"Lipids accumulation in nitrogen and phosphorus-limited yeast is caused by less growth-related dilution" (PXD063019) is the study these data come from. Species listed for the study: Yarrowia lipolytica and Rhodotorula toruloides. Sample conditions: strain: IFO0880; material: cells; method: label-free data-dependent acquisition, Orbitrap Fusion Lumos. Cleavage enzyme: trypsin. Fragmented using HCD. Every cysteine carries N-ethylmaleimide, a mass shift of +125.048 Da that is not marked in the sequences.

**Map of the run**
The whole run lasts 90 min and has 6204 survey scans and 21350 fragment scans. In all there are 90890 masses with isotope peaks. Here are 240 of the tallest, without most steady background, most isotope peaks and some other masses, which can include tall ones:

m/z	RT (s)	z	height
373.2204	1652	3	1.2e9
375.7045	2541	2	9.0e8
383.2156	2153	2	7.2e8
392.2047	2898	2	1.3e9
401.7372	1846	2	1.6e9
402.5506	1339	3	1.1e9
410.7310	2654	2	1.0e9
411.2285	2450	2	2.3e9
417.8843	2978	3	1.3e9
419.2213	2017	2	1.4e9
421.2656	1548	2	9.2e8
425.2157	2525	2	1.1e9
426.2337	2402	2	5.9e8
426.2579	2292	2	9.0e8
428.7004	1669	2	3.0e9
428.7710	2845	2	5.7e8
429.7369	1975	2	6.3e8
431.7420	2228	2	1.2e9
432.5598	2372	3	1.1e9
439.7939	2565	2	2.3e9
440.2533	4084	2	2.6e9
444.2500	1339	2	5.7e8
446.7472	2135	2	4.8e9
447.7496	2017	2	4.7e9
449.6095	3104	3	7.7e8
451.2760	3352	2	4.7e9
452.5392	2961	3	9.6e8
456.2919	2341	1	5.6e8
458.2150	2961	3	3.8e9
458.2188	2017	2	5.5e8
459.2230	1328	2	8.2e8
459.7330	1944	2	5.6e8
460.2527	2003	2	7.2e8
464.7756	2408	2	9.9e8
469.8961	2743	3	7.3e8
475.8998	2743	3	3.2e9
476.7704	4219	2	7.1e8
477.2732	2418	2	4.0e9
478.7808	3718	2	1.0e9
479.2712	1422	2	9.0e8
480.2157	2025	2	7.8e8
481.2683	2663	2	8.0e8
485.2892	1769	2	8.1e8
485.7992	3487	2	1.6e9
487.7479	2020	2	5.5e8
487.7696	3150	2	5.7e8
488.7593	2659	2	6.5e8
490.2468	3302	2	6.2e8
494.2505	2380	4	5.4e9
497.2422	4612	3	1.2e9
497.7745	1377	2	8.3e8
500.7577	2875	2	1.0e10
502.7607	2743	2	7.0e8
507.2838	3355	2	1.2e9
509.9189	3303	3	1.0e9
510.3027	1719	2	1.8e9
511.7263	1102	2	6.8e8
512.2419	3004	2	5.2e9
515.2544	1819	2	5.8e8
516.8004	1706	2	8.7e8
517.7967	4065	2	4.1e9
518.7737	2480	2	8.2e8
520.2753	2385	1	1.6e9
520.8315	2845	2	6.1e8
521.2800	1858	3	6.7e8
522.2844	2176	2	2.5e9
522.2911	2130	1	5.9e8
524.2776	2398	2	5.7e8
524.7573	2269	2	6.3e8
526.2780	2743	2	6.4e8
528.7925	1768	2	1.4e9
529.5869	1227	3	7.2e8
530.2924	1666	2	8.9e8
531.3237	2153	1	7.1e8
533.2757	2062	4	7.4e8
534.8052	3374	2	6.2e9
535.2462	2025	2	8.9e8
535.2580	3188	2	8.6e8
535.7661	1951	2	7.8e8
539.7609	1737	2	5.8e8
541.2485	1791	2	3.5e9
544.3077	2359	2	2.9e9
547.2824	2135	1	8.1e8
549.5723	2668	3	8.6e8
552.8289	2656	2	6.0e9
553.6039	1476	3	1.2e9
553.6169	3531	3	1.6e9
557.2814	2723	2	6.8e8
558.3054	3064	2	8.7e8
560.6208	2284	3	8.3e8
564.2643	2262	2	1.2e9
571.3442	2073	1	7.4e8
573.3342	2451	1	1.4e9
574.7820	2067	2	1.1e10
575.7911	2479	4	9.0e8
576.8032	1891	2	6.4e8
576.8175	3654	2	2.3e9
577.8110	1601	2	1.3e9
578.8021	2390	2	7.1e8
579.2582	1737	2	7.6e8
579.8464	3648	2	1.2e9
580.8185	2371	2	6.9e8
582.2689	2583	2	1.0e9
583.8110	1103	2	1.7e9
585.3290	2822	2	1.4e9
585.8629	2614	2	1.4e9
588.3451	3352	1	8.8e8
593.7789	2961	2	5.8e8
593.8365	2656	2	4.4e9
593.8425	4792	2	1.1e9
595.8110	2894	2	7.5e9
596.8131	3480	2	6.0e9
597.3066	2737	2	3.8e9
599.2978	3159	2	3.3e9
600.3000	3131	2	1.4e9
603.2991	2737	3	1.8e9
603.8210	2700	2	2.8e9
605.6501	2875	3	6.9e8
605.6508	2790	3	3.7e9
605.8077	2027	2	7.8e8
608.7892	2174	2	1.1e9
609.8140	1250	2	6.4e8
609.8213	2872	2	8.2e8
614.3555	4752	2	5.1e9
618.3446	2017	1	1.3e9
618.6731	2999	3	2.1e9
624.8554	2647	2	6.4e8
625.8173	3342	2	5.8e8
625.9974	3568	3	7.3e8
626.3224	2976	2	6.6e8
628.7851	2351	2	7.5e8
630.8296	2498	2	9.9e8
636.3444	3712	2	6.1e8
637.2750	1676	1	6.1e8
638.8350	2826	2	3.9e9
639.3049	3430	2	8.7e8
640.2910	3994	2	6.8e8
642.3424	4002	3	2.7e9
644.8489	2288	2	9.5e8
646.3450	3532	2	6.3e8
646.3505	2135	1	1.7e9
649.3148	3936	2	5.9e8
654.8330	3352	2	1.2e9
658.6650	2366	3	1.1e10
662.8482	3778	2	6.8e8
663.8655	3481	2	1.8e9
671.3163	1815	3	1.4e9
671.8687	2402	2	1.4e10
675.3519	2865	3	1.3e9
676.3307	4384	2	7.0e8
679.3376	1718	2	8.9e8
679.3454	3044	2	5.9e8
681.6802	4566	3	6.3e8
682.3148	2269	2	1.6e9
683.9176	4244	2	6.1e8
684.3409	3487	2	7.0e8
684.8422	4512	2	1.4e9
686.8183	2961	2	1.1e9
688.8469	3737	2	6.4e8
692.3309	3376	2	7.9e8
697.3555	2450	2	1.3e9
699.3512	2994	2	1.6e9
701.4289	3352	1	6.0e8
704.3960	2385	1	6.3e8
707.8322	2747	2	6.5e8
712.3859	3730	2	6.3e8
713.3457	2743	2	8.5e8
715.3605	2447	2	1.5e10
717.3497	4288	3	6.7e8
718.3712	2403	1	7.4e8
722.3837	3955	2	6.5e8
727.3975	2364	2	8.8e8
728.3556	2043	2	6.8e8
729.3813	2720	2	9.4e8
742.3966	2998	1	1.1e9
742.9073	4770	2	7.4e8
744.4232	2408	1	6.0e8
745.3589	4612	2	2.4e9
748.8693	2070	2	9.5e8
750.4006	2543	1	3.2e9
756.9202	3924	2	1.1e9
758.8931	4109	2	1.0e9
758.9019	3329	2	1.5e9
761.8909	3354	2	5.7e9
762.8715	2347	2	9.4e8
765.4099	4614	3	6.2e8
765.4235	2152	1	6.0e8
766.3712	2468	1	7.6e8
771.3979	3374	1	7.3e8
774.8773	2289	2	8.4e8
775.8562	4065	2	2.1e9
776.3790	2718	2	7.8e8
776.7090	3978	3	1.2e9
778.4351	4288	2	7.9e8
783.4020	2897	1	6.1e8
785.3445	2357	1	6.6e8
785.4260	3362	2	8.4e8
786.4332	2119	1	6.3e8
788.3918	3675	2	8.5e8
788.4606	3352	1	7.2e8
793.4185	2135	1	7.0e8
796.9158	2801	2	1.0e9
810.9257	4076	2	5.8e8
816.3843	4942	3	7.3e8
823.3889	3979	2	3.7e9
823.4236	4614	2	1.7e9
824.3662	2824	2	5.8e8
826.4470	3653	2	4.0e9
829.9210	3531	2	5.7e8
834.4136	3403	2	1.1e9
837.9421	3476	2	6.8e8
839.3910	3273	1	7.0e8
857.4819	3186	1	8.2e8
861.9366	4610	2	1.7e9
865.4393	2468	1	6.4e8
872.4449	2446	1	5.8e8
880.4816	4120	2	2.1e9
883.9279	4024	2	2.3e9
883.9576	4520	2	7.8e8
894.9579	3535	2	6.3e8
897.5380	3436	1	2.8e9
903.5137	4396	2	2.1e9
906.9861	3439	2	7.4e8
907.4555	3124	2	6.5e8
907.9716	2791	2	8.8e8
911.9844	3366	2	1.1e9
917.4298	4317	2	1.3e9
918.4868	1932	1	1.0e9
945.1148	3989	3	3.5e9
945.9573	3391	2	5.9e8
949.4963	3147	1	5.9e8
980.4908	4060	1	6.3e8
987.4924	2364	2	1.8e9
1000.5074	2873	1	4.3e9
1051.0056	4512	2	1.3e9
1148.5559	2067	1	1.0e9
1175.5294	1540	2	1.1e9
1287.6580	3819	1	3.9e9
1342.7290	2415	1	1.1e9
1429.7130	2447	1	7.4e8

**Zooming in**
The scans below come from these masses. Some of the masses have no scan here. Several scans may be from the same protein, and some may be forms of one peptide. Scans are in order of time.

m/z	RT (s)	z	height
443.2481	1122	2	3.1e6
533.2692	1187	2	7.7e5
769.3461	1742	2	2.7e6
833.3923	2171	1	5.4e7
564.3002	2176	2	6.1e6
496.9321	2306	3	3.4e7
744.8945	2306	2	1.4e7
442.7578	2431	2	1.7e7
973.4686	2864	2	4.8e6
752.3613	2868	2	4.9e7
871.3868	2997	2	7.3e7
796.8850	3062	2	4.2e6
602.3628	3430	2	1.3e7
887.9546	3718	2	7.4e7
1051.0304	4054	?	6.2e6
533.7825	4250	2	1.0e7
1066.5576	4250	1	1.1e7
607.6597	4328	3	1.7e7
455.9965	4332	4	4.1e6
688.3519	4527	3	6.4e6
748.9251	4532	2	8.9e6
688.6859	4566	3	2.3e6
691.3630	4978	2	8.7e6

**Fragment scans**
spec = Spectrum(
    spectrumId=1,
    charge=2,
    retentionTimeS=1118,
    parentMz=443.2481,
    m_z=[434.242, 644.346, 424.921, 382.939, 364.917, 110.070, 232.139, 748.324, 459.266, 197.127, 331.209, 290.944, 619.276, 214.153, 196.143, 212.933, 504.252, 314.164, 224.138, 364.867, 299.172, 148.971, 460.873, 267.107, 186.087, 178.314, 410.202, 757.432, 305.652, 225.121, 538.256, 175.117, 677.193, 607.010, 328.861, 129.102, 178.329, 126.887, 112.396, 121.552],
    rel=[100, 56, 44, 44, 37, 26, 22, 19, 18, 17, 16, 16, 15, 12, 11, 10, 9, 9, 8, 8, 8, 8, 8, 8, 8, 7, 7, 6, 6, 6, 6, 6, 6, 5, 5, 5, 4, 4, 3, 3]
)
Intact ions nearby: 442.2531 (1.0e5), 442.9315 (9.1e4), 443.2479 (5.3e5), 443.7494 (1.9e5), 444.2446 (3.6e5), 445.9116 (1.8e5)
Peptide call: QLGQQVGR
How sure: almost certain, 99%
Fragment assignments:
| m/z | ion |
|---|---|
| 175.117 | y(1) |
| 186.087 | GQ internal |
| 214.153 | a(2) |
| 224.138 | b(2)-H2O |
| 225.121 | b(2)-NH3 |
| 232.139 | y(2) |
| 299.172 | b(3) |
| 314.164 | y(6)-NH3^2 |
| 331.209 | y(3) |
| 410.202 | b(4)-NH3 |
| 434.242 | precursor-H2O^2 |
| 459.266 | y(4) |
| 538.256 | b(5)-NH3 |
| 644.346 | y(6) |
| 757.432 | y(7) |

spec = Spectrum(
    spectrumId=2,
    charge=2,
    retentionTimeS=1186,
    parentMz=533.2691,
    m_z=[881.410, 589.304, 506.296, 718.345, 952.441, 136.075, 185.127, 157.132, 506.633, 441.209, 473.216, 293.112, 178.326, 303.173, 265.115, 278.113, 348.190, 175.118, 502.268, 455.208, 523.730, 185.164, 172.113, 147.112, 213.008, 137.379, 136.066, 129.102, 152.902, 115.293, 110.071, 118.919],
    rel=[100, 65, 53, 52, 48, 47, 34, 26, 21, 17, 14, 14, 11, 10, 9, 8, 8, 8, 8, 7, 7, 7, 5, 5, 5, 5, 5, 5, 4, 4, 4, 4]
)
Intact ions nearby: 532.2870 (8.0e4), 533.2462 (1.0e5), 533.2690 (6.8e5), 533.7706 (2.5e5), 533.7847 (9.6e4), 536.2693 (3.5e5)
Peptide call: IAYESAQQR
How sure: almost certain, 99%
Fragment assignments:
| m/z | ion |
|---|---|
| 136.075 | imm(Y) |
| 157.132 | a(2) |
| 175.118 | y(1) |
| 185.127 | b(2) |
| 265.115 | YE-CO internal |
| 293.112 | YE internal |
| 303.173 | y(2) |
| 348.190 | b(3) |
| 441.209 | y(7)^2 |
| 502.268 | y(4) |
| 589.304 | y(5) |
| 718.345 | y(6) |
| 881.410 | y(7) |
| 952.441 | y(8) |

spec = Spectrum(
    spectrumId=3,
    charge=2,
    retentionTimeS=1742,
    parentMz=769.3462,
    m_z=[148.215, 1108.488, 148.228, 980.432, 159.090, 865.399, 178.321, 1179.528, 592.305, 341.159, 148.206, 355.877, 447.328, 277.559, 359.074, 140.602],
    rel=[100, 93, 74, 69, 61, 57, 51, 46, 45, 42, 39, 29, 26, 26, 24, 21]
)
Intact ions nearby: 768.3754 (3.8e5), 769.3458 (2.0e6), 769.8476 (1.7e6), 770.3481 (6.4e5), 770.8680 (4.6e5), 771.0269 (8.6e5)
Peptide call: ATWAQDSADSTASAR
How sure: highly likely, 90%
Fragment assignments:
| m/z | ion |
|---|---|
| 159.090 | imm(W) |
| 341.159 | b(3)-H2O |
| 592.305 | y(6) |
| 865.399 | y(9) |
| 980.432 | y(10) |
| 1108.488 | y(11) |
| 1179.528 | y(12) |

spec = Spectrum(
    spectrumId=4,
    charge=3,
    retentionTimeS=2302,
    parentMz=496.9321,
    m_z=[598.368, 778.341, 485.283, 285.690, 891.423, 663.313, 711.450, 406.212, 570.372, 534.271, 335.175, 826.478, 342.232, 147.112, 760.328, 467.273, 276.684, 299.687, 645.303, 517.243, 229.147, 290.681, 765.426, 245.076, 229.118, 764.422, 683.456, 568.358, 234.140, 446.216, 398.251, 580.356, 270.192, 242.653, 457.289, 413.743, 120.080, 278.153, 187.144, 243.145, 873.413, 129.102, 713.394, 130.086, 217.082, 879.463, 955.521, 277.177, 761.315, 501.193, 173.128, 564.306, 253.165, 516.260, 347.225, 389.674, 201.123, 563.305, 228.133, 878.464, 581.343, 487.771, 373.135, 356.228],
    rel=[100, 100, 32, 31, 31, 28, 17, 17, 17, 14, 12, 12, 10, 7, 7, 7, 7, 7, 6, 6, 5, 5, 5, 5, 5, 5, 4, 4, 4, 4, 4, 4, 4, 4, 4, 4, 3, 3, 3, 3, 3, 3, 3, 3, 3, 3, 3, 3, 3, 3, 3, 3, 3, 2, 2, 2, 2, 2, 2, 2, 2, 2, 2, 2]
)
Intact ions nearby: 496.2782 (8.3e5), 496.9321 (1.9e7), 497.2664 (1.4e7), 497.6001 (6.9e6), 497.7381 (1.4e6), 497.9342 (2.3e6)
Peptide call: IRQSLLDEQAGMK
How sure: almost certain, 99%
Fragment assignments:
| m/z | ion |
|---|---|
| 129.102 | y(1)-H2O |
| 130.086 | y(1)-NH3 |
| 147.112 | y(1) |
| 173.128 | SL-CO internal |
| 201.123 | SL internal |
| 217.082 | DE-CO internal |
| 229.118 | LD internal |
| 234.140 | b(4)-H2O^2 |
| 243.145 | b(4)^2 |
| 245.076 | DE internal |
| 253.165 | b(2)-NH3 |
| 270.192 | b(2) |
| 278.153 | y(2) |
| 290.681 | b(5)-H2O^2 |
| 299.687 | b(5)^2 |
| 335.175 | y(3) |
| 347.225 | b(6)-H2O^2 |
| 356.228 | b(6)^2 |
| 373.135 | DEQ internal |
| 389.674 | y(7)^2 |
| 398.251 | b(3) |
| 406.212 | y(4) |
| 413.743 | b(7)^2 |
| 446.216 | y(8)^2 |
| 457.289 | a(4) |
| 467.273 | b(4)-H2O |
| 485.283 | b(4) |
| 517.243 | y(5)-NH3 |
| 534.271 | y(5) |
| 570.372 | a(5) |
| 580.356 | b(5)-H2O |
| 581.343 | b(5)-NH3 |
| 598.368 | b(5) |
| 645.303 | y(6)-H2O |
| 663.313 | y(6) |
| 683.456 | a(6) |
| 711.450 | b(6) |
| 760.328 | y(7)-H2O |
| 761.315 | y(7)-NH3 |
| 778.341 | y(7) |
| 826.478 | b(7) |
| 873.413 | y(8)-H2O |
| 891.423 | y(8) |
| 955.521 | b(8) |

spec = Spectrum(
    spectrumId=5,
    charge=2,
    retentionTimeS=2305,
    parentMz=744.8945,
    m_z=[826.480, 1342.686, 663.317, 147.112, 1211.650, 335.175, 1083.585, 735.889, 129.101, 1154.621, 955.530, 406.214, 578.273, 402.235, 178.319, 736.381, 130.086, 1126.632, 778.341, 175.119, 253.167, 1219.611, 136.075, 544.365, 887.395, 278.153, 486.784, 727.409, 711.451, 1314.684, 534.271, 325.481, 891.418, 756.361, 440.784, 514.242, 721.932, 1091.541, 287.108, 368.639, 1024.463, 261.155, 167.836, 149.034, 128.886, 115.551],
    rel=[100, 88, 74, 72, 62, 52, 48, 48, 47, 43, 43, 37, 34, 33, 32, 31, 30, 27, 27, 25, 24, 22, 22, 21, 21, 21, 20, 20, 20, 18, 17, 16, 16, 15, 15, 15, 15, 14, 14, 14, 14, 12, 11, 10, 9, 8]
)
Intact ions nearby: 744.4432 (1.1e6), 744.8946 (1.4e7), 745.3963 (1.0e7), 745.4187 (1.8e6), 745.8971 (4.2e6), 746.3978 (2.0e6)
The same neutral mass as scan 4, in a different charge state and at about the same time. Shared peaks include scan 4's y(1), y(2), y(3), y(4), y(5), y(6), y(7) and y(8).
Peptide call: IRQSLLDEQAGMK
How sure: almost certain, 99%
Fragment assignments:
| m/z | ion |
|---|---|
| 129.101 | y(1)-H2O |
| 130.086 | y(1)-NH3 |
| 147.112 | y(1) |
| 253.167 | b(2)-NH3 |
| 278.153 | y(2) |
| 335.175 | y(3) |
| 406.214 | y(4) |
| 534.271 | y(5) |
| 663.317 | y(6) |
| 711.451 | b(6) |
| 735.889 | precursor-H2O^2 |
| 736.381 | precursor-NH3^2 |
| 778.341 | y(7) |
| 826.480 | b(7) |
| 891.418 | y(8) |
| 955.530 | b(8) |
| 1083.585 | b(9) |
| 1091.541 | y(10) |
| 1126.632 | a(10) |
| 1154.621 | b(10) |
| 1211.650 | b(11) |
| 1219.611 | y(11) |
| 1314.684 | a(12) |
| 1342.686 | b(12) |

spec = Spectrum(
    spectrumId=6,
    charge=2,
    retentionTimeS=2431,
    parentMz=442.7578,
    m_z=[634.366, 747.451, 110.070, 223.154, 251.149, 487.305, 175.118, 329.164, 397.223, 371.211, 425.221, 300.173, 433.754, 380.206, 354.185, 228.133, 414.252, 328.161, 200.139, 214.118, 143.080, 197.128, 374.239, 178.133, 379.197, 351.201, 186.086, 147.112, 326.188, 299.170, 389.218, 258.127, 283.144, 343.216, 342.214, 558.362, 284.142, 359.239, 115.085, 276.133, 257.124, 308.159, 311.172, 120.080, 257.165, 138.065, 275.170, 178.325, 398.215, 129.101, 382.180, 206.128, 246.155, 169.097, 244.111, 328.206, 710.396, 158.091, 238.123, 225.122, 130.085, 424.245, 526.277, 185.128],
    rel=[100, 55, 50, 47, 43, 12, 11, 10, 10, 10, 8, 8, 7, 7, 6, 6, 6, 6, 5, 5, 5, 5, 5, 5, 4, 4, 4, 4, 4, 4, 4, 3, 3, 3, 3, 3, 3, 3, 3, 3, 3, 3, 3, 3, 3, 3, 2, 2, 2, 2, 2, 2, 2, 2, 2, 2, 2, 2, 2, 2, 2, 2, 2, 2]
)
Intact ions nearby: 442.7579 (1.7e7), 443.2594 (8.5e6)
Peptide call: HLFQLAR
How sure: almost certain, 99%
Fragment assignments:
| m/z | ion |
|---|---|
| 110.070 | imm(H) |
| 120.080 | imm(F) |
| 158.091 | y(1)-NH3 |
| 175.118 | y(1) |
| 185.128 | LA internal |
| 223.154 | a(2) |
| 246.155 | y(2) |
| 251.149 | b(2) |
| 276.133 | FQ internal |
| 342.214 | y(3)-NH3 |
| 359.239 | y(3) |
| 380.206 | b(3)-H2O |
| 389.218 | LFQ internal |
| 398.215 | b(3) |
| 433.754 | precursor-H2O^2 |
| 526.277 | b(4) |
| 634.366 | y(5) |
| 710.396 | b(6) |
| 747.451 | y(6) |

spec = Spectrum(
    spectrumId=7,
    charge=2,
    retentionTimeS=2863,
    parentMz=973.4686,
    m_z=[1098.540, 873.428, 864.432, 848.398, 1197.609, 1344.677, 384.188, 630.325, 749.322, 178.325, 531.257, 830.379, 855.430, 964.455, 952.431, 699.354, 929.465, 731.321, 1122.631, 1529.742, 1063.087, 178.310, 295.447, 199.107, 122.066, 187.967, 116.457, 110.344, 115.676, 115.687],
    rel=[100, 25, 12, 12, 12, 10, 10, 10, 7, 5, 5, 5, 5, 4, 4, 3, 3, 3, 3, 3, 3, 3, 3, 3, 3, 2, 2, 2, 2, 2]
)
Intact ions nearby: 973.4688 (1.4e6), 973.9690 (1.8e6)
Peptide call: MSPTGQFVPQPATQEEAK
How sure: highly likely, 90%
Fragment assignments:
| m/z | ion |
|---|---|
| 199.107 | PT internal |
| 384.188 | PTGQ internal |
| 531.257 | PTGQF internal |
| 630.325 | PTGQFV internal |
| 731.321 | b(7)-H2O |
| 749.322 | b(7) |
| 830.379 | b(8)-H2O |
| 848.398 | b(8) |
| 864.432 | y(16)^2 |
| 873.428 | y(8) |
| 964.455 | precursor-H2O^2 |
| 1098.540 | y(10) |
| 1197.609 | y(11) |
| 1344.677 | y(12) |

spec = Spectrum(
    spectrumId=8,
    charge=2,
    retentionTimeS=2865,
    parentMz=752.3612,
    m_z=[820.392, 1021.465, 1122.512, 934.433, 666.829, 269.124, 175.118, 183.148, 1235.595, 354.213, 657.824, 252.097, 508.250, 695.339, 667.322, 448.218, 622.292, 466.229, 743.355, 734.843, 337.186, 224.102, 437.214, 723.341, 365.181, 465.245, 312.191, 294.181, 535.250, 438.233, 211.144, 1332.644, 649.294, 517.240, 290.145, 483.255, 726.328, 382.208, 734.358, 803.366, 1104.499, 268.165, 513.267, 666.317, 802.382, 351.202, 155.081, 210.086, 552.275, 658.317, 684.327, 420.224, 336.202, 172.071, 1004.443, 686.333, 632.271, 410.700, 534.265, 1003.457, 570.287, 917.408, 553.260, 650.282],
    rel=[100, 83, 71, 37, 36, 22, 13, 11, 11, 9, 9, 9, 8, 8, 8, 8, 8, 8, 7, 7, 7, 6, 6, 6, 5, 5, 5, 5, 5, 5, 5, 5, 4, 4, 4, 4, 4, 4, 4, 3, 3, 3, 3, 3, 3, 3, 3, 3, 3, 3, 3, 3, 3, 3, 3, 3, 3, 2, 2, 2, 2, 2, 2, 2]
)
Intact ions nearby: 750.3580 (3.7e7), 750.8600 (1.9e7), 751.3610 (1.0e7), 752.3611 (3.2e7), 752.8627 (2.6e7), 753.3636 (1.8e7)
Peptide call: NGPLTSNPTNAFDR
How sure: almost certain, 99%
Fragment assignments:
| m/z | ion |
|---|---|
| 155.081 | GP internal |
| 172.071 | b(2) |
| 175.118 | y(1) |
| 183.148 | PL-CO internal |
| 211.144 | PL internal |
| 252.097 | b(3)-NH3 |
| 268.165 | GPL internal |
| 269.124 | b(3) |
| 290.145 | y(2) |
| 294.181 | PLT-H2O internal |
| 312.191 | PLT internal |
| 354.213 | a(4) |
| 365.181 | b(4)-NH3 |
| 382.208 | b(4) |
| 410.700 | y(7)^2 |
| 437.214 | y(3) |
| 465.245 | b(5)-H2O |
| 466.229 | b(5)-NH3 |
| 483.255 | b(5) |
| 508.250 | y(4) |
| 513.267 | PLTSN internal |
| 552.275 | b(6)-H2O |
| 553.260 | b(6)-NH3 |
| 570.287 | b(6) |
| 622.292 | y(5) |
| 657.824 | y(12)-H2O^2 |
| 658.317 | y(12)-NH3^2 |
| 666.317 | b(7)-H2O |
| 666.829 | y(12)^2 |
| 684.327 | b(7) |
| 686.333 | y(13)-H2O^2 |
| 695.339 | y(13)^2 |
| 723.341 | y(6) |
| 743.355 | precursor-H2O^2 |
| 802.382 | y(7)-H2O |
| 803.366 | y(7)-NH3 |
| 820.392 | y(7) |
| 917.408 | y(8)-NH3 |
| 934.433 | y(8) |
| 1003.457 | y(9)-H2O |
| 1004.443 | y(9)-NH3 |
| 1021.465 | y(9) |
| 1104.499 | y(10)-H2O |
| 1122.512 | y(10) |
| 1235.595 | y(11) |
| 1332.644 | y(12) |

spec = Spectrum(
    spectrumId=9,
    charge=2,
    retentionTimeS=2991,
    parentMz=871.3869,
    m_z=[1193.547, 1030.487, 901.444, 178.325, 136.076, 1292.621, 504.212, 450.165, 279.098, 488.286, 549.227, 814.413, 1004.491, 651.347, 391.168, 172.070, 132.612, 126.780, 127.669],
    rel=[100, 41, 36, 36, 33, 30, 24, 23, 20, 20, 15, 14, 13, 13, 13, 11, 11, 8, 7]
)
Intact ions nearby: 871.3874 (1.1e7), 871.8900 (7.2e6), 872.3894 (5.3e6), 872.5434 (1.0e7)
Peptide call: YDGNVYESYYNQVK
How sure: almost certain, 99%
Fragment assignments:
| m/z | ion |
|---|---|
| 136.076 | imm(Y) |
| 172.070 | GN internal |
| 279.098 | b(2) |
| 450.165 | b(4) |
| 488.286 | y(4) |
| 549.227 | b(5) |
| 651.347 | y(5) |
| 814.413 | y(6) |
| 901.444 | y(7) |
| 1030.487 | y(8) |
| 1193.547 | y(9) |
| 1292.621 | y(10) |

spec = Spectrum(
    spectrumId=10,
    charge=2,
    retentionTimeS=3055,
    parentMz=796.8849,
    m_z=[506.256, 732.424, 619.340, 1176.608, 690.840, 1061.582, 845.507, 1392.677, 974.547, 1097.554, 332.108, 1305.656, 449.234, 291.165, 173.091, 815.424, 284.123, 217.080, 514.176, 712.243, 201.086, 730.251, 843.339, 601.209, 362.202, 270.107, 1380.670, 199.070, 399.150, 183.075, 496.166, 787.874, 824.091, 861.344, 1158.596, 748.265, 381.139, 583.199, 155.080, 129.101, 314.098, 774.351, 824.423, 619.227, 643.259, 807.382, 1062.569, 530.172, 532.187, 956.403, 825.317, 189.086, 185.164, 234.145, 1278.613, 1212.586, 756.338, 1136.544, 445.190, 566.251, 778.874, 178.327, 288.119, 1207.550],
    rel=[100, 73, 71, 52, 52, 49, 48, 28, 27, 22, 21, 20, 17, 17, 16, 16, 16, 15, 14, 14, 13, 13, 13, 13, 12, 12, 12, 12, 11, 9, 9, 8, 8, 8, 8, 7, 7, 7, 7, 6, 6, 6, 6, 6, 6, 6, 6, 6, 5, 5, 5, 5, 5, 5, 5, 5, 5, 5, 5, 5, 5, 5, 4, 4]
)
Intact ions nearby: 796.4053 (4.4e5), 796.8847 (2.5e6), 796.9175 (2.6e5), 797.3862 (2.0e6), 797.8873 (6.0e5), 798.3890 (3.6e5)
Peptide call: EASEDSELLLGSAGSK
How sure: almost certain, 99%
Fragment assignments:
| m/z | ion |
|---|---|
| 129.101 | y(1)-H2O |
| 173.091 | a(2) |
| 183.075 | b(2)-H2O |
| 189.086 | SE-CO internal |
| 199.070 | SE-H2O internal |
| 201.086 | b(2) |
| 217.080 | SE internal |
| 234.145 | y(2) |
| 270.107 | b(3)-H2O |
| 288.119 | b(3) |
| 291.165 | y(3) |
| 314.098 | SED-H2O internal |
| 332.108 | SED internal |
| 362.202 | y(4) |
| 399.150 | b(4)-H2O |
| 445.190 | DSEL internal |
| 449.234 | y(5) |
| 506.256 | y(6) |
| 514.176 | b(5)-H2O |
| 532.187 | b(5) |
| 601.209 | b(6)-H2O |
| 619.340 | y(7) |
| 730.251 | b(7)-H2O |
| 732.424 | y(8) |
| 748.265 | b(7) |
| 787.874 | precursor-H2O^2 |
| 843.339 | b(8)-H2O |
| 845.507 | y(9) |
| 861.344 | b(8) |
| 974.547 | y(10) |
| 1061.582 | y(11) |
| 1158.596 | y(12)-H2O |
| 1176.608 | y(12) |
| 1305.656 | y(13) |
| 1392.677 | y(14) |

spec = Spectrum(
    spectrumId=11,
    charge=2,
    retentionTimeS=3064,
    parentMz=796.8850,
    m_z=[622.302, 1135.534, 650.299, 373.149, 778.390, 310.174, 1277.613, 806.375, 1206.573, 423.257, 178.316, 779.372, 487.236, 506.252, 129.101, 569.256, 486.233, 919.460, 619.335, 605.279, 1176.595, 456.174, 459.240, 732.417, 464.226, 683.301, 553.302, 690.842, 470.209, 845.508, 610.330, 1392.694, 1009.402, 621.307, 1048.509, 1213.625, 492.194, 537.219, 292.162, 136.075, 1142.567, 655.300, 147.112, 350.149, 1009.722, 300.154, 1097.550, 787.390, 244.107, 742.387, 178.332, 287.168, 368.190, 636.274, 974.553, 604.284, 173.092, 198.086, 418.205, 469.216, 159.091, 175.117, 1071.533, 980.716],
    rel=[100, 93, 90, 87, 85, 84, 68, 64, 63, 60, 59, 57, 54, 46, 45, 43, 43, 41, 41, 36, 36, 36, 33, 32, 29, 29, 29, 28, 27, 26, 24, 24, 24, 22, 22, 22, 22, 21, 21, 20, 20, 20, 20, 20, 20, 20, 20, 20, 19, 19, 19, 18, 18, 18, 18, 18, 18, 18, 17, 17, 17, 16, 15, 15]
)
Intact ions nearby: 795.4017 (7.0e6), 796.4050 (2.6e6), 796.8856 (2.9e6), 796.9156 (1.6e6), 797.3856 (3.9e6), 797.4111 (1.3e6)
The same precursor as scan 10 and at about the same time. Shared peaks include that scan's y(6), y(7), y(8), y(9), y(10), y(12) and y(14).
Peptide call: EASEDSELLLGSAGSK
How sure: highly likely, 90%
Fragment assignments:
| m/z | ion |
|---|---|
| 129.101 | y(1)-H2O |
| 147.112 | y(1) |
| 173.092 | a(2) |
| 423.257 | y(9)^2 |
| 506.252 | y(6) |
| 619.335 | y(7) |
| 732.417 | y(8) |
| 845.508 | y(9) |
| 974.553 | y(10) |
| 1176.595 | y(12) |
| 1392.694 | y(14) |
Another precursor seems to contribute: GTGVAASELGLM(+15.99)AGADR (2+), giving y(1) 175.117, y(6) 636.274, y(8) 806.375, y(9) 919.460, y(11) 1135.534, y(12) 1206.573, y(13) 1277.613

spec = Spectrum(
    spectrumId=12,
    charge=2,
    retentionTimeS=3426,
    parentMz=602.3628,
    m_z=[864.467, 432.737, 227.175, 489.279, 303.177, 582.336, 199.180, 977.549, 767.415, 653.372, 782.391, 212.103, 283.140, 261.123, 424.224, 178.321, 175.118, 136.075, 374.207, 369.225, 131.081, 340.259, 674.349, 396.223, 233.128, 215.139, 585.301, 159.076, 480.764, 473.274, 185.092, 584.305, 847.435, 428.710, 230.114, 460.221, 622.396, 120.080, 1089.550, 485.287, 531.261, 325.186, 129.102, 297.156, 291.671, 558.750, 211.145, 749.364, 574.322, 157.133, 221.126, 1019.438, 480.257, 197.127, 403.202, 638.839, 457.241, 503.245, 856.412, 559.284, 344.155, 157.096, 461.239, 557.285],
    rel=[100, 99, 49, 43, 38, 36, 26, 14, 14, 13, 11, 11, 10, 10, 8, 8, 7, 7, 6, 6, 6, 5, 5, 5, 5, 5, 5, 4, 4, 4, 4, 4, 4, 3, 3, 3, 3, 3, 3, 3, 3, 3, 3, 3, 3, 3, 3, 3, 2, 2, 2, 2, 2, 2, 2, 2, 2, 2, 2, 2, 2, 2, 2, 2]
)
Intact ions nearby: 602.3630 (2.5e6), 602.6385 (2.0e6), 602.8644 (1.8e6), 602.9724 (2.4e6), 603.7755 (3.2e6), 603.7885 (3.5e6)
Peptide call: LILPNAPPNVR
How sure: almost certain, 99%
Fragment assignments:
| m/z | ion |
|---|---|
| 175.118 | y(1) |
| 199.180 | a(2) |
| 211.145 | LP internal |
| 212.103 | PN internal |
| 227.175 | b(2) |
| 283.140 | PNA internal |
| 291.671 | y(5)^2 |
| 325.186 | LPN internal |
| 340.259 | b(3) |
| 396.223 | LPNA internal |
| 424.224 | y(8)-NH3^2 |
| 432.737 | y(8)^2 |
| 480.764 | y(9)-NH3^2 |
| 485.287 | y(4) |
| 489.279 | y(9)^2 |
| 582.336 | y(5) |
| 622.396 | b(6) |
| 653.372 | y(6) |
| 767.415 | y(7) |
| 847.435 | y(8)-NH3 |
| 864.467 | y(8) |
| 977.549 | y(9) |

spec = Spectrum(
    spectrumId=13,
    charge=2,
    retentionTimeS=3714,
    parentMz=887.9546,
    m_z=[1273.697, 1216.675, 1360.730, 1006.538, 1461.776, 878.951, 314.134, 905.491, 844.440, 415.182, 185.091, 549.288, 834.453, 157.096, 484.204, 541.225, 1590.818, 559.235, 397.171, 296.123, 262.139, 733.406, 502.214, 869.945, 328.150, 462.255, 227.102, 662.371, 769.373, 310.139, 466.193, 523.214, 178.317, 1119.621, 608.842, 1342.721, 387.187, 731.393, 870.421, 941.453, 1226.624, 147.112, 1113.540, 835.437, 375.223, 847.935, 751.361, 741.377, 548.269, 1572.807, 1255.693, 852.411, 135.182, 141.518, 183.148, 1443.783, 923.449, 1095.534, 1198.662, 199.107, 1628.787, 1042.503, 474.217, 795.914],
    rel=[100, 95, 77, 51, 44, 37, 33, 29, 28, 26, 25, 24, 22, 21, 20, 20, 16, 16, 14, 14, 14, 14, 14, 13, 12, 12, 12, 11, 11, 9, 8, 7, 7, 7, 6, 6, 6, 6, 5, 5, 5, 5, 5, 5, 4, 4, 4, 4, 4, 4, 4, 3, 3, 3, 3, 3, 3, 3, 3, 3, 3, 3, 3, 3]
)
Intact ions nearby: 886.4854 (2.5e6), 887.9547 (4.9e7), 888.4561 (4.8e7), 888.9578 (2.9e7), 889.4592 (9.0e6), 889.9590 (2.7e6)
Peptide call: SPETSGPITATALSSIDK
How sure: almost certain, 99%
Fragment assignments:
| m/z | ion |
|---|---|
| 147.112 | y(1) |
| 157.096 | a(2) |
| 185.091 | b(2) |
| 199.107 | PE-CO internal |
| 227.102 | PE internal |
| 262.139 | y(2) |
| 296.123 | b(3)-H2O |
| 310.139 | PET-H2O internal |
| 314.134 | b(3) |
| 328.150 | PET internal |
| 375.223 | y(3) |
| 387.187 | a(4) |
| 397.171 | b(4)-H2O |
| 415.182 | b(4) |
| 462.255 | y(4) |
| 474.217 | a(5) |
| 484.204 | b(5)-H2O |
| 502.214 | b(5) |
| 541.225 | b(6)-H2O |
| 549.288 | y(5) |
| 559.235 | b(6) |
| 608.842 | y(12)^2 |
| 662.371 | y(6) |
| 731.393 | y(15)^2 |
| 733.406 | y(7) |
| 741.377 | a(8) |
| 751.361 | b(8)-H2O |
| 769.373 | b(8) |
| 795.914 | y(16)^2 |
| 834.453 | y(8) |
| 835.437 | y(17)-H2O^2 |
| 844.440 | y(17)^2 |
| 852.411 | b(9)-H2O |
| 870.421 | b(9) |
| 878.951 | precursor-H2O^2 |
| 905.491 | y(9) |
| 923.449 | b(10)-H2O |
| 941.453 | b(10) |
| 1006.538 | y(10) |
| 1042.503 | b(11) |
| 1095.534 | b(12)-H2O |
| 1113.540 | b(12) |
| 1119.621 | y(11) |
| 1198.662 | y(12)-H2O |
| 1216.675 | y(12) |
| 1226.624 | b(13) |
| 1255.693 | y(13)-H2O |
| 1273.697 | y(13) |
| 1342.721 | y(14)-H2O |
| 1360.730 | y(14) |
| 1461.776 | y(15) |
| 1572.807 | y(16)-H2O |
| 1590.818 | y(16) |
| 1628.787 | b(17) |

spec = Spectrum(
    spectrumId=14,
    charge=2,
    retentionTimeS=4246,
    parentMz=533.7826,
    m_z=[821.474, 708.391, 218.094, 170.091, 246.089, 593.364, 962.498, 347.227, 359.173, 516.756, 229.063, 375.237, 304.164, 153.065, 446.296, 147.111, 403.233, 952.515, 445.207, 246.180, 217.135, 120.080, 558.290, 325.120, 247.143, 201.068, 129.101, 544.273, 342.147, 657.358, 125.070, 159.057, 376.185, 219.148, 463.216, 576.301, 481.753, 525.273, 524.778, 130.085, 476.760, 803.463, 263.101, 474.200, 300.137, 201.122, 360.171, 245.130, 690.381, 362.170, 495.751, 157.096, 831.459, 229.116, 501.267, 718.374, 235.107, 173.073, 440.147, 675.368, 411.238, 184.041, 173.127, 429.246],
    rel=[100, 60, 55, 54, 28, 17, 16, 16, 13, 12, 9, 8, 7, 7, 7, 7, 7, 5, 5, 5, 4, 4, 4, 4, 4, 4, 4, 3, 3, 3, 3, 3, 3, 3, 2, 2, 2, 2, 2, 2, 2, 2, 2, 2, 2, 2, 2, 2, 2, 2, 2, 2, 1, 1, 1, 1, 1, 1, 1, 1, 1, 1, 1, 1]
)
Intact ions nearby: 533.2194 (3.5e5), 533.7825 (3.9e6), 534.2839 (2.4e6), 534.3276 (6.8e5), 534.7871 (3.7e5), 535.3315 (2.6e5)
Peptide call: NMLDFVTVK
How sure: almost certain, 99%
Fragment assignments:
| m/z | ion |
|---|---|
| 120.080 | imm(F) |
| 129.101 | y(1)-H2O |
| 130.085 | y(1)-NH3 |
| 147.111 | y(1) |
| 173.127 | VT-CO internal |
| 201.122 | VT internal |
| 217.135 | ML-CO internal |
| 218.094 | a(2) |
| 219.148 | FV-CO internal |
| 229.063 | b(2)-NH3 |
| 229.116 | LD internal |
| 235.107 | DF-CO internal |
| 245.130 | ML internal |
| 246.089 | b(2) |
| 246.180 | y(2) |
| 247.143 | FV internal |
| 263.101 | DF internal |
| 342.147 | b(3)-NH3 |
| 347.227 | y(3) |
| 359.173 | b(3) |
| 362.170 | DFV internal |
| 376.185 | LDF internal |
| 411.238 | y(7)^2 |
| 446.296 | y(4) |
| 463.216 | DFVT internal |
| 474.200 | b(4) |
| 476.760 | y(8)^2 |
| 524.778 | precursor-H2O^2 |
| 525.273 | precursor-NH3^2 |
| 593.364 | y(5) |
| 690.381 | y(6)-H2O |
| 708.391 | y(6) |
| 803.463 | y(7)-H2O |
| 821.474 | y(7) |
| 952.515 | y(8) |

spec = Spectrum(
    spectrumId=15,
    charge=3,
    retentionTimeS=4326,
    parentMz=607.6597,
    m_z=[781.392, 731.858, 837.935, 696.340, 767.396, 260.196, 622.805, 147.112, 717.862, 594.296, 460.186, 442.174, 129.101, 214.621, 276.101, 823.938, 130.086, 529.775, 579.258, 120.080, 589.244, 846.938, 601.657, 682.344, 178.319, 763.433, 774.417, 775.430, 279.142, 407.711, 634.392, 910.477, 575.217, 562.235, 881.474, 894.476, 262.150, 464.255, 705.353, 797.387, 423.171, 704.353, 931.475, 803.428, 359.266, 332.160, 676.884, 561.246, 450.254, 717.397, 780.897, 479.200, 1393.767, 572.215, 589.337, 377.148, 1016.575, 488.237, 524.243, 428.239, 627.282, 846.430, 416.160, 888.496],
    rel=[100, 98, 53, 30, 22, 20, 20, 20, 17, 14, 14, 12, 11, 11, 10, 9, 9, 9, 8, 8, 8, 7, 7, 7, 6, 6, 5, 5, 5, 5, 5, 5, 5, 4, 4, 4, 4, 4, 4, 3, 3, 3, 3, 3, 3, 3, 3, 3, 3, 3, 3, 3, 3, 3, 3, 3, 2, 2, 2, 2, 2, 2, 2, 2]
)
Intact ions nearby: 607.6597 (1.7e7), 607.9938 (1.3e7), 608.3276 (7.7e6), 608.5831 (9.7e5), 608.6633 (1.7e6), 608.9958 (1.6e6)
Peptide call: RRDESLGLMEGFAVLK
How sure: almost certain, 99%
Fragment assignments:
| m/z | ion |
|---|---|
| 120.080 | imm(F) |
| 129.101 | y(1)-H2O |
| 130.086 | y(1)-NH3 |
| 147.112 | y(1) |
| 214.621 | b(3)^2 |
| 260.196 | y(2) |
| 279.142 | b(4)^2 |
| 359.266 | y(3) |
| 407.711 | b(7)^2 |
| 428.239 | b(3) |
| 464.255 | b(8)^2 |
| 529.775 | b(9)^2 |
| 589.337 | y(11)^2 |
| 594.296 | b(10)^2 |
| 601.657 | precursor-H2O^3 |
| 622.805 | b(11)^2 |
| 627.282 | b(5)-NH3 |
| 634.392 | y(6) |
| 696.340 | b(12)^2 |
| 731.858 | b(13)^2 |
| 763.433 | y(7) |
| 781.392 | b(14)^2 |
| 797.387 | b(7)-NH3 |
| 823.938 | y(15)-H2O^2 |
| 837.935 | b(15)^2 |
| 894.476 | y(8) |
| 910.477 | b(8)-NH3 |

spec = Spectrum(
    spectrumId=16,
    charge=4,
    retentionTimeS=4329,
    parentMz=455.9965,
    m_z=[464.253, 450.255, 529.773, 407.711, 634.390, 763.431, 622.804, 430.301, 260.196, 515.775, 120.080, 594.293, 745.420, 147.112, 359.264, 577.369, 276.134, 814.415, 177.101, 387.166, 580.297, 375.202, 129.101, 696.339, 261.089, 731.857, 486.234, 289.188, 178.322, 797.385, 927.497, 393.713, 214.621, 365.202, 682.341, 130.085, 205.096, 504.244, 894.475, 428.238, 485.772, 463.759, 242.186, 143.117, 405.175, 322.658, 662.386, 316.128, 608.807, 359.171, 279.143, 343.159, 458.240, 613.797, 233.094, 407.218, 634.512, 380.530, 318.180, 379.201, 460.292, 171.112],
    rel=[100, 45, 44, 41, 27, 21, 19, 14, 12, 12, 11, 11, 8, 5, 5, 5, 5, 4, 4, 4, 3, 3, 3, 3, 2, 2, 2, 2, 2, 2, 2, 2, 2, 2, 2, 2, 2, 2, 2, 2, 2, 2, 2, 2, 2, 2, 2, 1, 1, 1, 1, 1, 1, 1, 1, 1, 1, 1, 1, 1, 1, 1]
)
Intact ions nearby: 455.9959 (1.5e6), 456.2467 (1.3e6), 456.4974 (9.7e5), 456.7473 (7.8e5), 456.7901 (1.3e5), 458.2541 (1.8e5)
Same neutral mass as scan 15, at another charge and at about the same time. The peaks in common include scan 15's b(12)^2, b(13)^2, y(1), y(2), y(3), y(6), y(7) and y(8).
Peptide call: RRDESLGLMEGFAVLK
How sure: almost certain, 99%
Fragment assignments:
| m/z | ion |
|---|---|
| 120.080 | imm(F) |
| 129.101 | y(1)-H2O |
| 130.085 | y(1)-NH3 |
| 143.117 | LG-CO internal |
| 147.112 | y(1) |
| 171.112 | LG internal |
| 177.101 | GF-CO internal |
| 205.096 | GF internal |
| 214.621 | b(3)^2 |
| 233.094 | ME-CO internal |
| 242.186 | y(2)-H2O |
| 260.196 | y(2) |
| 261.089 | ME internal |
| 276.134 | GFA internal |
| 279.143 | b(4)^2 |
| 289.188 | y(5)^2 |
| 318.180 | FAV internal |
| 322.658 | b(5)^2 |
| 359.264 | y(3) |
| 375.202 | GFAV internal |
| 379.201 | b(6)^2 |
| 405.175 | EGFA internal |
| 407.711 | b(7)^2 |
| 428.238 | b(3) |
| 430.301 | y(4) |
| 464.253 | b(8)^2 |
| 529.773 | b(9)^2 |
| 577.369 | y(5) |
| 594.293 | b(10)^2 |
| 613.797 | b(11)-H2O^2 |
| 622.804 | b(11)^2 |
| 634.390 | y(6) |
| 696.339 | b(12)^2 |
| 731.857 | b(13)^2 |
| 745.420 | y(7)-H2O |
| 763.431 | y(7) |
| 797.385 | b(7)-NH3 |
| 814.415 | b(7) |
| 894.475 | y(8) |
| 927.497 | b(8) |

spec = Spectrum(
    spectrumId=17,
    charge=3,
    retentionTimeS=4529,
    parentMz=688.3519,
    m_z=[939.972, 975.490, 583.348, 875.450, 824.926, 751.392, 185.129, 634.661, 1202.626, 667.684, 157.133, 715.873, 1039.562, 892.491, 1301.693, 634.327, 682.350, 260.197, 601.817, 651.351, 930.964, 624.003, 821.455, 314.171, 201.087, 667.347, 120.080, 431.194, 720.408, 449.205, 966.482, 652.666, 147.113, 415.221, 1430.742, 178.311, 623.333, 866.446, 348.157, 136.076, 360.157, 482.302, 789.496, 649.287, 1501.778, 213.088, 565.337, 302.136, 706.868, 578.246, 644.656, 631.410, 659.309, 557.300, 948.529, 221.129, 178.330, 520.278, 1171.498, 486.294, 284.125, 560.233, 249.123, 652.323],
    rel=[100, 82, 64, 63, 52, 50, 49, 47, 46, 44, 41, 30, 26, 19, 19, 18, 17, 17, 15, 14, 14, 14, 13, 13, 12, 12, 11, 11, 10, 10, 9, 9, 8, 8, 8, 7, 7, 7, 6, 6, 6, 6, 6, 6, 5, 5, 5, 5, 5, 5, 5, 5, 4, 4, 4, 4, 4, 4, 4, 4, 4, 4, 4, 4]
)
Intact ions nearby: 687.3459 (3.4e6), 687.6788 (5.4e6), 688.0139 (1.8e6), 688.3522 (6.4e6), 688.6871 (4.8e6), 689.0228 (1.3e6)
Peptide call: IAETFAEVYFATHPPEIK
How sure: almost certain, 99%
Fragment assignments:
| m/z | ion |
|---|---|
| 120.080 | imm(F) |
| 136.076 | imm(Y) |
| 147.113 | y(1) |
| 157.133 | a(2) |
| 185.129 | b(2) |
| 201.087 | AE internal |
| 221.129 | TF-CO internal |
| 249.123 | TF internal |
| 260.197 | y(2) |
| 284.125 | AET-H2O internal |
| 302.136 | AET internal |
| 314.171 | b(3) |
| 348.157 | FAE internal |
| 415.221 | b(4) |
| 449.205 | AETF internal |
| 486.294 | y(4) |
| 565.337 | y(5)-H2O |
| 583.348 | y(5) |
| 601.817 | y(10)^2 |
| 651.351 | y(11)^2 |
| 682.350 | precursor-H2O^3 |
| 706.868 | y(12)-H2O^2 |
| 715.873 | y(12)^2 |
| 720.408 | y(6) |
| 751.392 | y(13)^2 |
| 821.455 | y(7) |
| 824.926 | y(14)^2 |
| 866.446 | y(15)-H2O^2 |
| 875.450 | y(15)^2 |
| 892.491 | y(8) |
| 930.964 | y(16)-H2O^2 |
| 939.972 | y(16)^2 |
| 966.482 | y(17)-H2O^2 |
| 975.490 | y(17)^2 |
| 1039.562 | y(9) |
| 1202.626 | y(10) |
| 1301.693 | y(11) |
| 1430.742 | y(12) |
| 1501.778 | y(13) |

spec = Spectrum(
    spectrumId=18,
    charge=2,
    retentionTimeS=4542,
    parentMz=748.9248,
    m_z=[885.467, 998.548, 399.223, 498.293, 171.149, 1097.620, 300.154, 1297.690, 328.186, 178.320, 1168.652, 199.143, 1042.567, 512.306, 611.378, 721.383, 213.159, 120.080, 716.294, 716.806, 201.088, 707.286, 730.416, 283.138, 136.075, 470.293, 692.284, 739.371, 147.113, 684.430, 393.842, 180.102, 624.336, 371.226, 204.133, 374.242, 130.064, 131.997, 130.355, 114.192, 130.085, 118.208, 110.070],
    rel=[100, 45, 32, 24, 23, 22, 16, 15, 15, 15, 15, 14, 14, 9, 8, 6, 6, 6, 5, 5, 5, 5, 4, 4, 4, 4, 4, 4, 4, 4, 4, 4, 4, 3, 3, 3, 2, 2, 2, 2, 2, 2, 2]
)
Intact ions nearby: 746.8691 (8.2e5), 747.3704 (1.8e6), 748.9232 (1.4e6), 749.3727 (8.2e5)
Peptide call: unknown

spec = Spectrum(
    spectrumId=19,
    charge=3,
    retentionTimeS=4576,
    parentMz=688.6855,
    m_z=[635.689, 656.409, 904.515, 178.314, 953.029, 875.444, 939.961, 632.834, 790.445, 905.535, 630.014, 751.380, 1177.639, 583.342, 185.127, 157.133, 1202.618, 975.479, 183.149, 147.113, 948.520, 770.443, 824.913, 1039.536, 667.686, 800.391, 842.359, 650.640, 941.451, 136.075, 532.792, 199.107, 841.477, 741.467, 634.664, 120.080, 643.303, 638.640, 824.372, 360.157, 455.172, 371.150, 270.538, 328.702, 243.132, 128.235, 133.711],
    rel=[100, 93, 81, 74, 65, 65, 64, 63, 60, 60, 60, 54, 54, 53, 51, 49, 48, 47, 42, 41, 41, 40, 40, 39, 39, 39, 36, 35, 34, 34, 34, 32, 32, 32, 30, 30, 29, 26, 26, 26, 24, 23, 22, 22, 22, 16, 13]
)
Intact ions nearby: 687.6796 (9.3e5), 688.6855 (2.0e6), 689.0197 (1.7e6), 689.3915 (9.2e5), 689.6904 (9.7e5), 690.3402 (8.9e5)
Peptide call: IAETFAEVYFATHPPEIK at M+1
How sure: highly likely, 90%
Fragment assignments:
| m/z | ion |
|---|---|
| 120.080 | imm(F) |
| 136.075 | imm(Y) |
| 147.113 | y(1) |
| 157.133 | a(2) |
| 185.127 | b(2) |
| 583.342 | y(5) |
| 751.380 | y(13)^2 |
| 824.913 | y(14)^2 |
| 875.444 | y(15)^2 |
| 939.961 | y(16)^2 |
| 975.479 | y(17)^2 |
| 1039.536 | y(9) |
| 1202.618 | y(10) |

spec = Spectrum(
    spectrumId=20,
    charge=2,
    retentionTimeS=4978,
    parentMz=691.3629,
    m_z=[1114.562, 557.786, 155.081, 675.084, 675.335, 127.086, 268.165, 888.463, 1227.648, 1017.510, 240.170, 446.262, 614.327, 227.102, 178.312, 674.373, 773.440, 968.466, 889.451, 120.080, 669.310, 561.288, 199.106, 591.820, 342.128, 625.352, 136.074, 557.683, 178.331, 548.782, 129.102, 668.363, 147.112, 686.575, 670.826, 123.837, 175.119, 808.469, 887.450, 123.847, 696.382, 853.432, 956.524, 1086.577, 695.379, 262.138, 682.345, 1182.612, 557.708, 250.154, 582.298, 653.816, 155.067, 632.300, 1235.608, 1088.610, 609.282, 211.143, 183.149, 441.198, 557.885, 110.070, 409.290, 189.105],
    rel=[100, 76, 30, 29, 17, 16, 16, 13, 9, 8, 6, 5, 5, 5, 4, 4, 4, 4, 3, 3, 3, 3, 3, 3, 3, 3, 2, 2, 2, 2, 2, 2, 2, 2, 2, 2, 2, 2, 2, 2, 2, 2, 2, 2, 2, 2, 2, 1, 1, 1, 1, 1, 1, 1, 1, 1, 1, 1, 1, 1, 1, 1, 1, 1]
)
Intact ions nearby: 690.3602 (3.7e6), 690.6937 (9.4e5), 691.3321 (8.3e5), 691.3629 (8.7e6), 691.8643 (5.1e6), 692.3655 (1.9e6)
Peptide call: GPLPEDVLDALDK
How sure: almost certain, 99%
Fragment assignments:
| m/z | ion |
|---|---|
| 127.086 | a(2) |
| 129.102 | y(1)-H2O |
| 147.112 | y(1) |
| 155.081 | b(2) |
| 183.149 | PL-CO internal |
| 199.106 | PE-CO internal |
| 211.143 | PL internal |
| 227.102 | PE internal |
| 240.170 | a(3) |
| 250.154 | b(3)-H2O |
| 262.138 | y(2) |
| 268.165 | b(3) |
| 342.128 | PED internal |
| 441.198 | PEDV internal |
| 446.262 | y(4) |
| 548.782 | y(10)-H2O^2 |
| 557.786 | y(10)^2 |
| 561.288 | y(5) |
| 609.282 | b(6) |
| 614.327 | y(11)^2 |
| 669.310 | PEDVLD internal |
| 674.373 | y(6) |
| 773.440 | y(7) |
| 888.463 | y(8) |
| 1017.510 | y(9) |
| 1114.562 | y(10) |
| 1227.648 | y(11) |
| 1235.608 | b(12) |

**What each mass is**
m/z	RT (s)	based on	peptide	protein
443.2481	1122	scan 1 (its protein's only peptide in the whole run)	QLGQQVGR	RHTO0S08e00496g1_1 (A0A061B8Y1) (rests on one peptide)
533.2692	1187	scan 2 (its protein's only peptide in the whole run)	IAYESAQQR	RHTO0S09e03950g1_1 (A0A061B4J8) (rests on one peptide)
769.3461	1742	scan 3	ATWAQDSADSTASAR	Sec7 domain-containing protein (A0A2T0ACF8)
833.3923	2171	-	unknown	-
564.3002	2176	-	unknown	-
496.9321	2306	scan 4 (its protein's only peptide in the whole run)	IRQSLLDEQAGMK	rRNA processing protein (A0A511KHA9) (rests on one peptide)
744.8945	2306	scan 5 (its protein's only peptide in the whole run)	IRQSLLDEQAGMK	rRNA processing protein (A0A511KHA9) (rests on one peptide)
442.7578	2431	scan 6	HLFQLAR	Sec7 domain-containing protein (A0A2T0ACF8)
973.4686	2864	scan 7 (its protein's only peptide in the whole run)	MSPTGQFVPQPATQEEAK	NADH dehydrogenase [ubiquinone] 1 beta subcomplex subunit 7 (A0A0K3CDA9) (rests on one peptide)
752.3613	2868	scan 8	NGPLTSNPTNAFDR	Sec7 domain-containing protein (A0A2T0ACF8)
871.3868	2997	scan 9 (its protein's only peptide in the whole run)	YDGNVYESYYNQVK	Acyl-coenzyme A oxidase (A0A511KJG0) (rests on one peptide)
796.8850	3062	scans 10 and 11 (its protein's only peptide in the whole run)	EASEDSELLLGSAGSK	START domain-containing protein (A0A2T0AFL1) (rests on one peptide)
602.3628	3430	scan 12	LILPNAPPNVR	Sec7 domain-containing protein (A0A2T0ACF8)
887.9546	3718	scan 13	SPETSGPITATALSSIDK	Sec7 domain-containing protein (A0A2T0ACF8)
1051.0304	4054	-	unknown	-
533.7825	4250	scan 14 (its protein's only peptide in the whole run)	NMLDFVTVK	C-3 sterol dehydrogenase (A0A0K3CH90) (rests on one peptide)
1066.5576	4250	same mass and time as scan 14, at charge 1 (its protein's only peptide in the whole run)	NMLDFVTVK	C-3 sterol dehydrogenase (A0A0K3CH90) (rests on one peptide)
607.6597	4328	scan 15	RRDESLGLMEGFAVLK	Sec7 domain-containing protein (A0A2T0ACF8)
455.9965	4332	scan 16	RRDESLGLMEGFAVLK	Sec7 domain-containing protein (A0A2T0ACF8)
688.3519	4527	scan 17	IAETFAEVYFATHPPEIK	Sec7 domain-containing protein (A0A2T0ACF8)
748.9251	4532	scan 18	unknown	-
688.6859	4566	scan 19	IAETFAEVYFATHPPEIK at M+1	Sec7 domain-containing protein (A0A2T0ACF8)
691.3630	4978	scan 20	GPLPEDVLDALDK	Aldo-keto reductase (A0A511K8L2)

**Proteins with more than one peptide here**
- Scans 3, 6, 8, 12, 13, 15, 16, 17 and 19: 7 peptides of Sec7 domain-containing protein (AAT19DRAFT_13738, A0A2T0ACF8). These scans cover residues 96-111, 138-155, 413-419, 459-469, 480-494, 723-740 and 829-842 of its 1599 residues.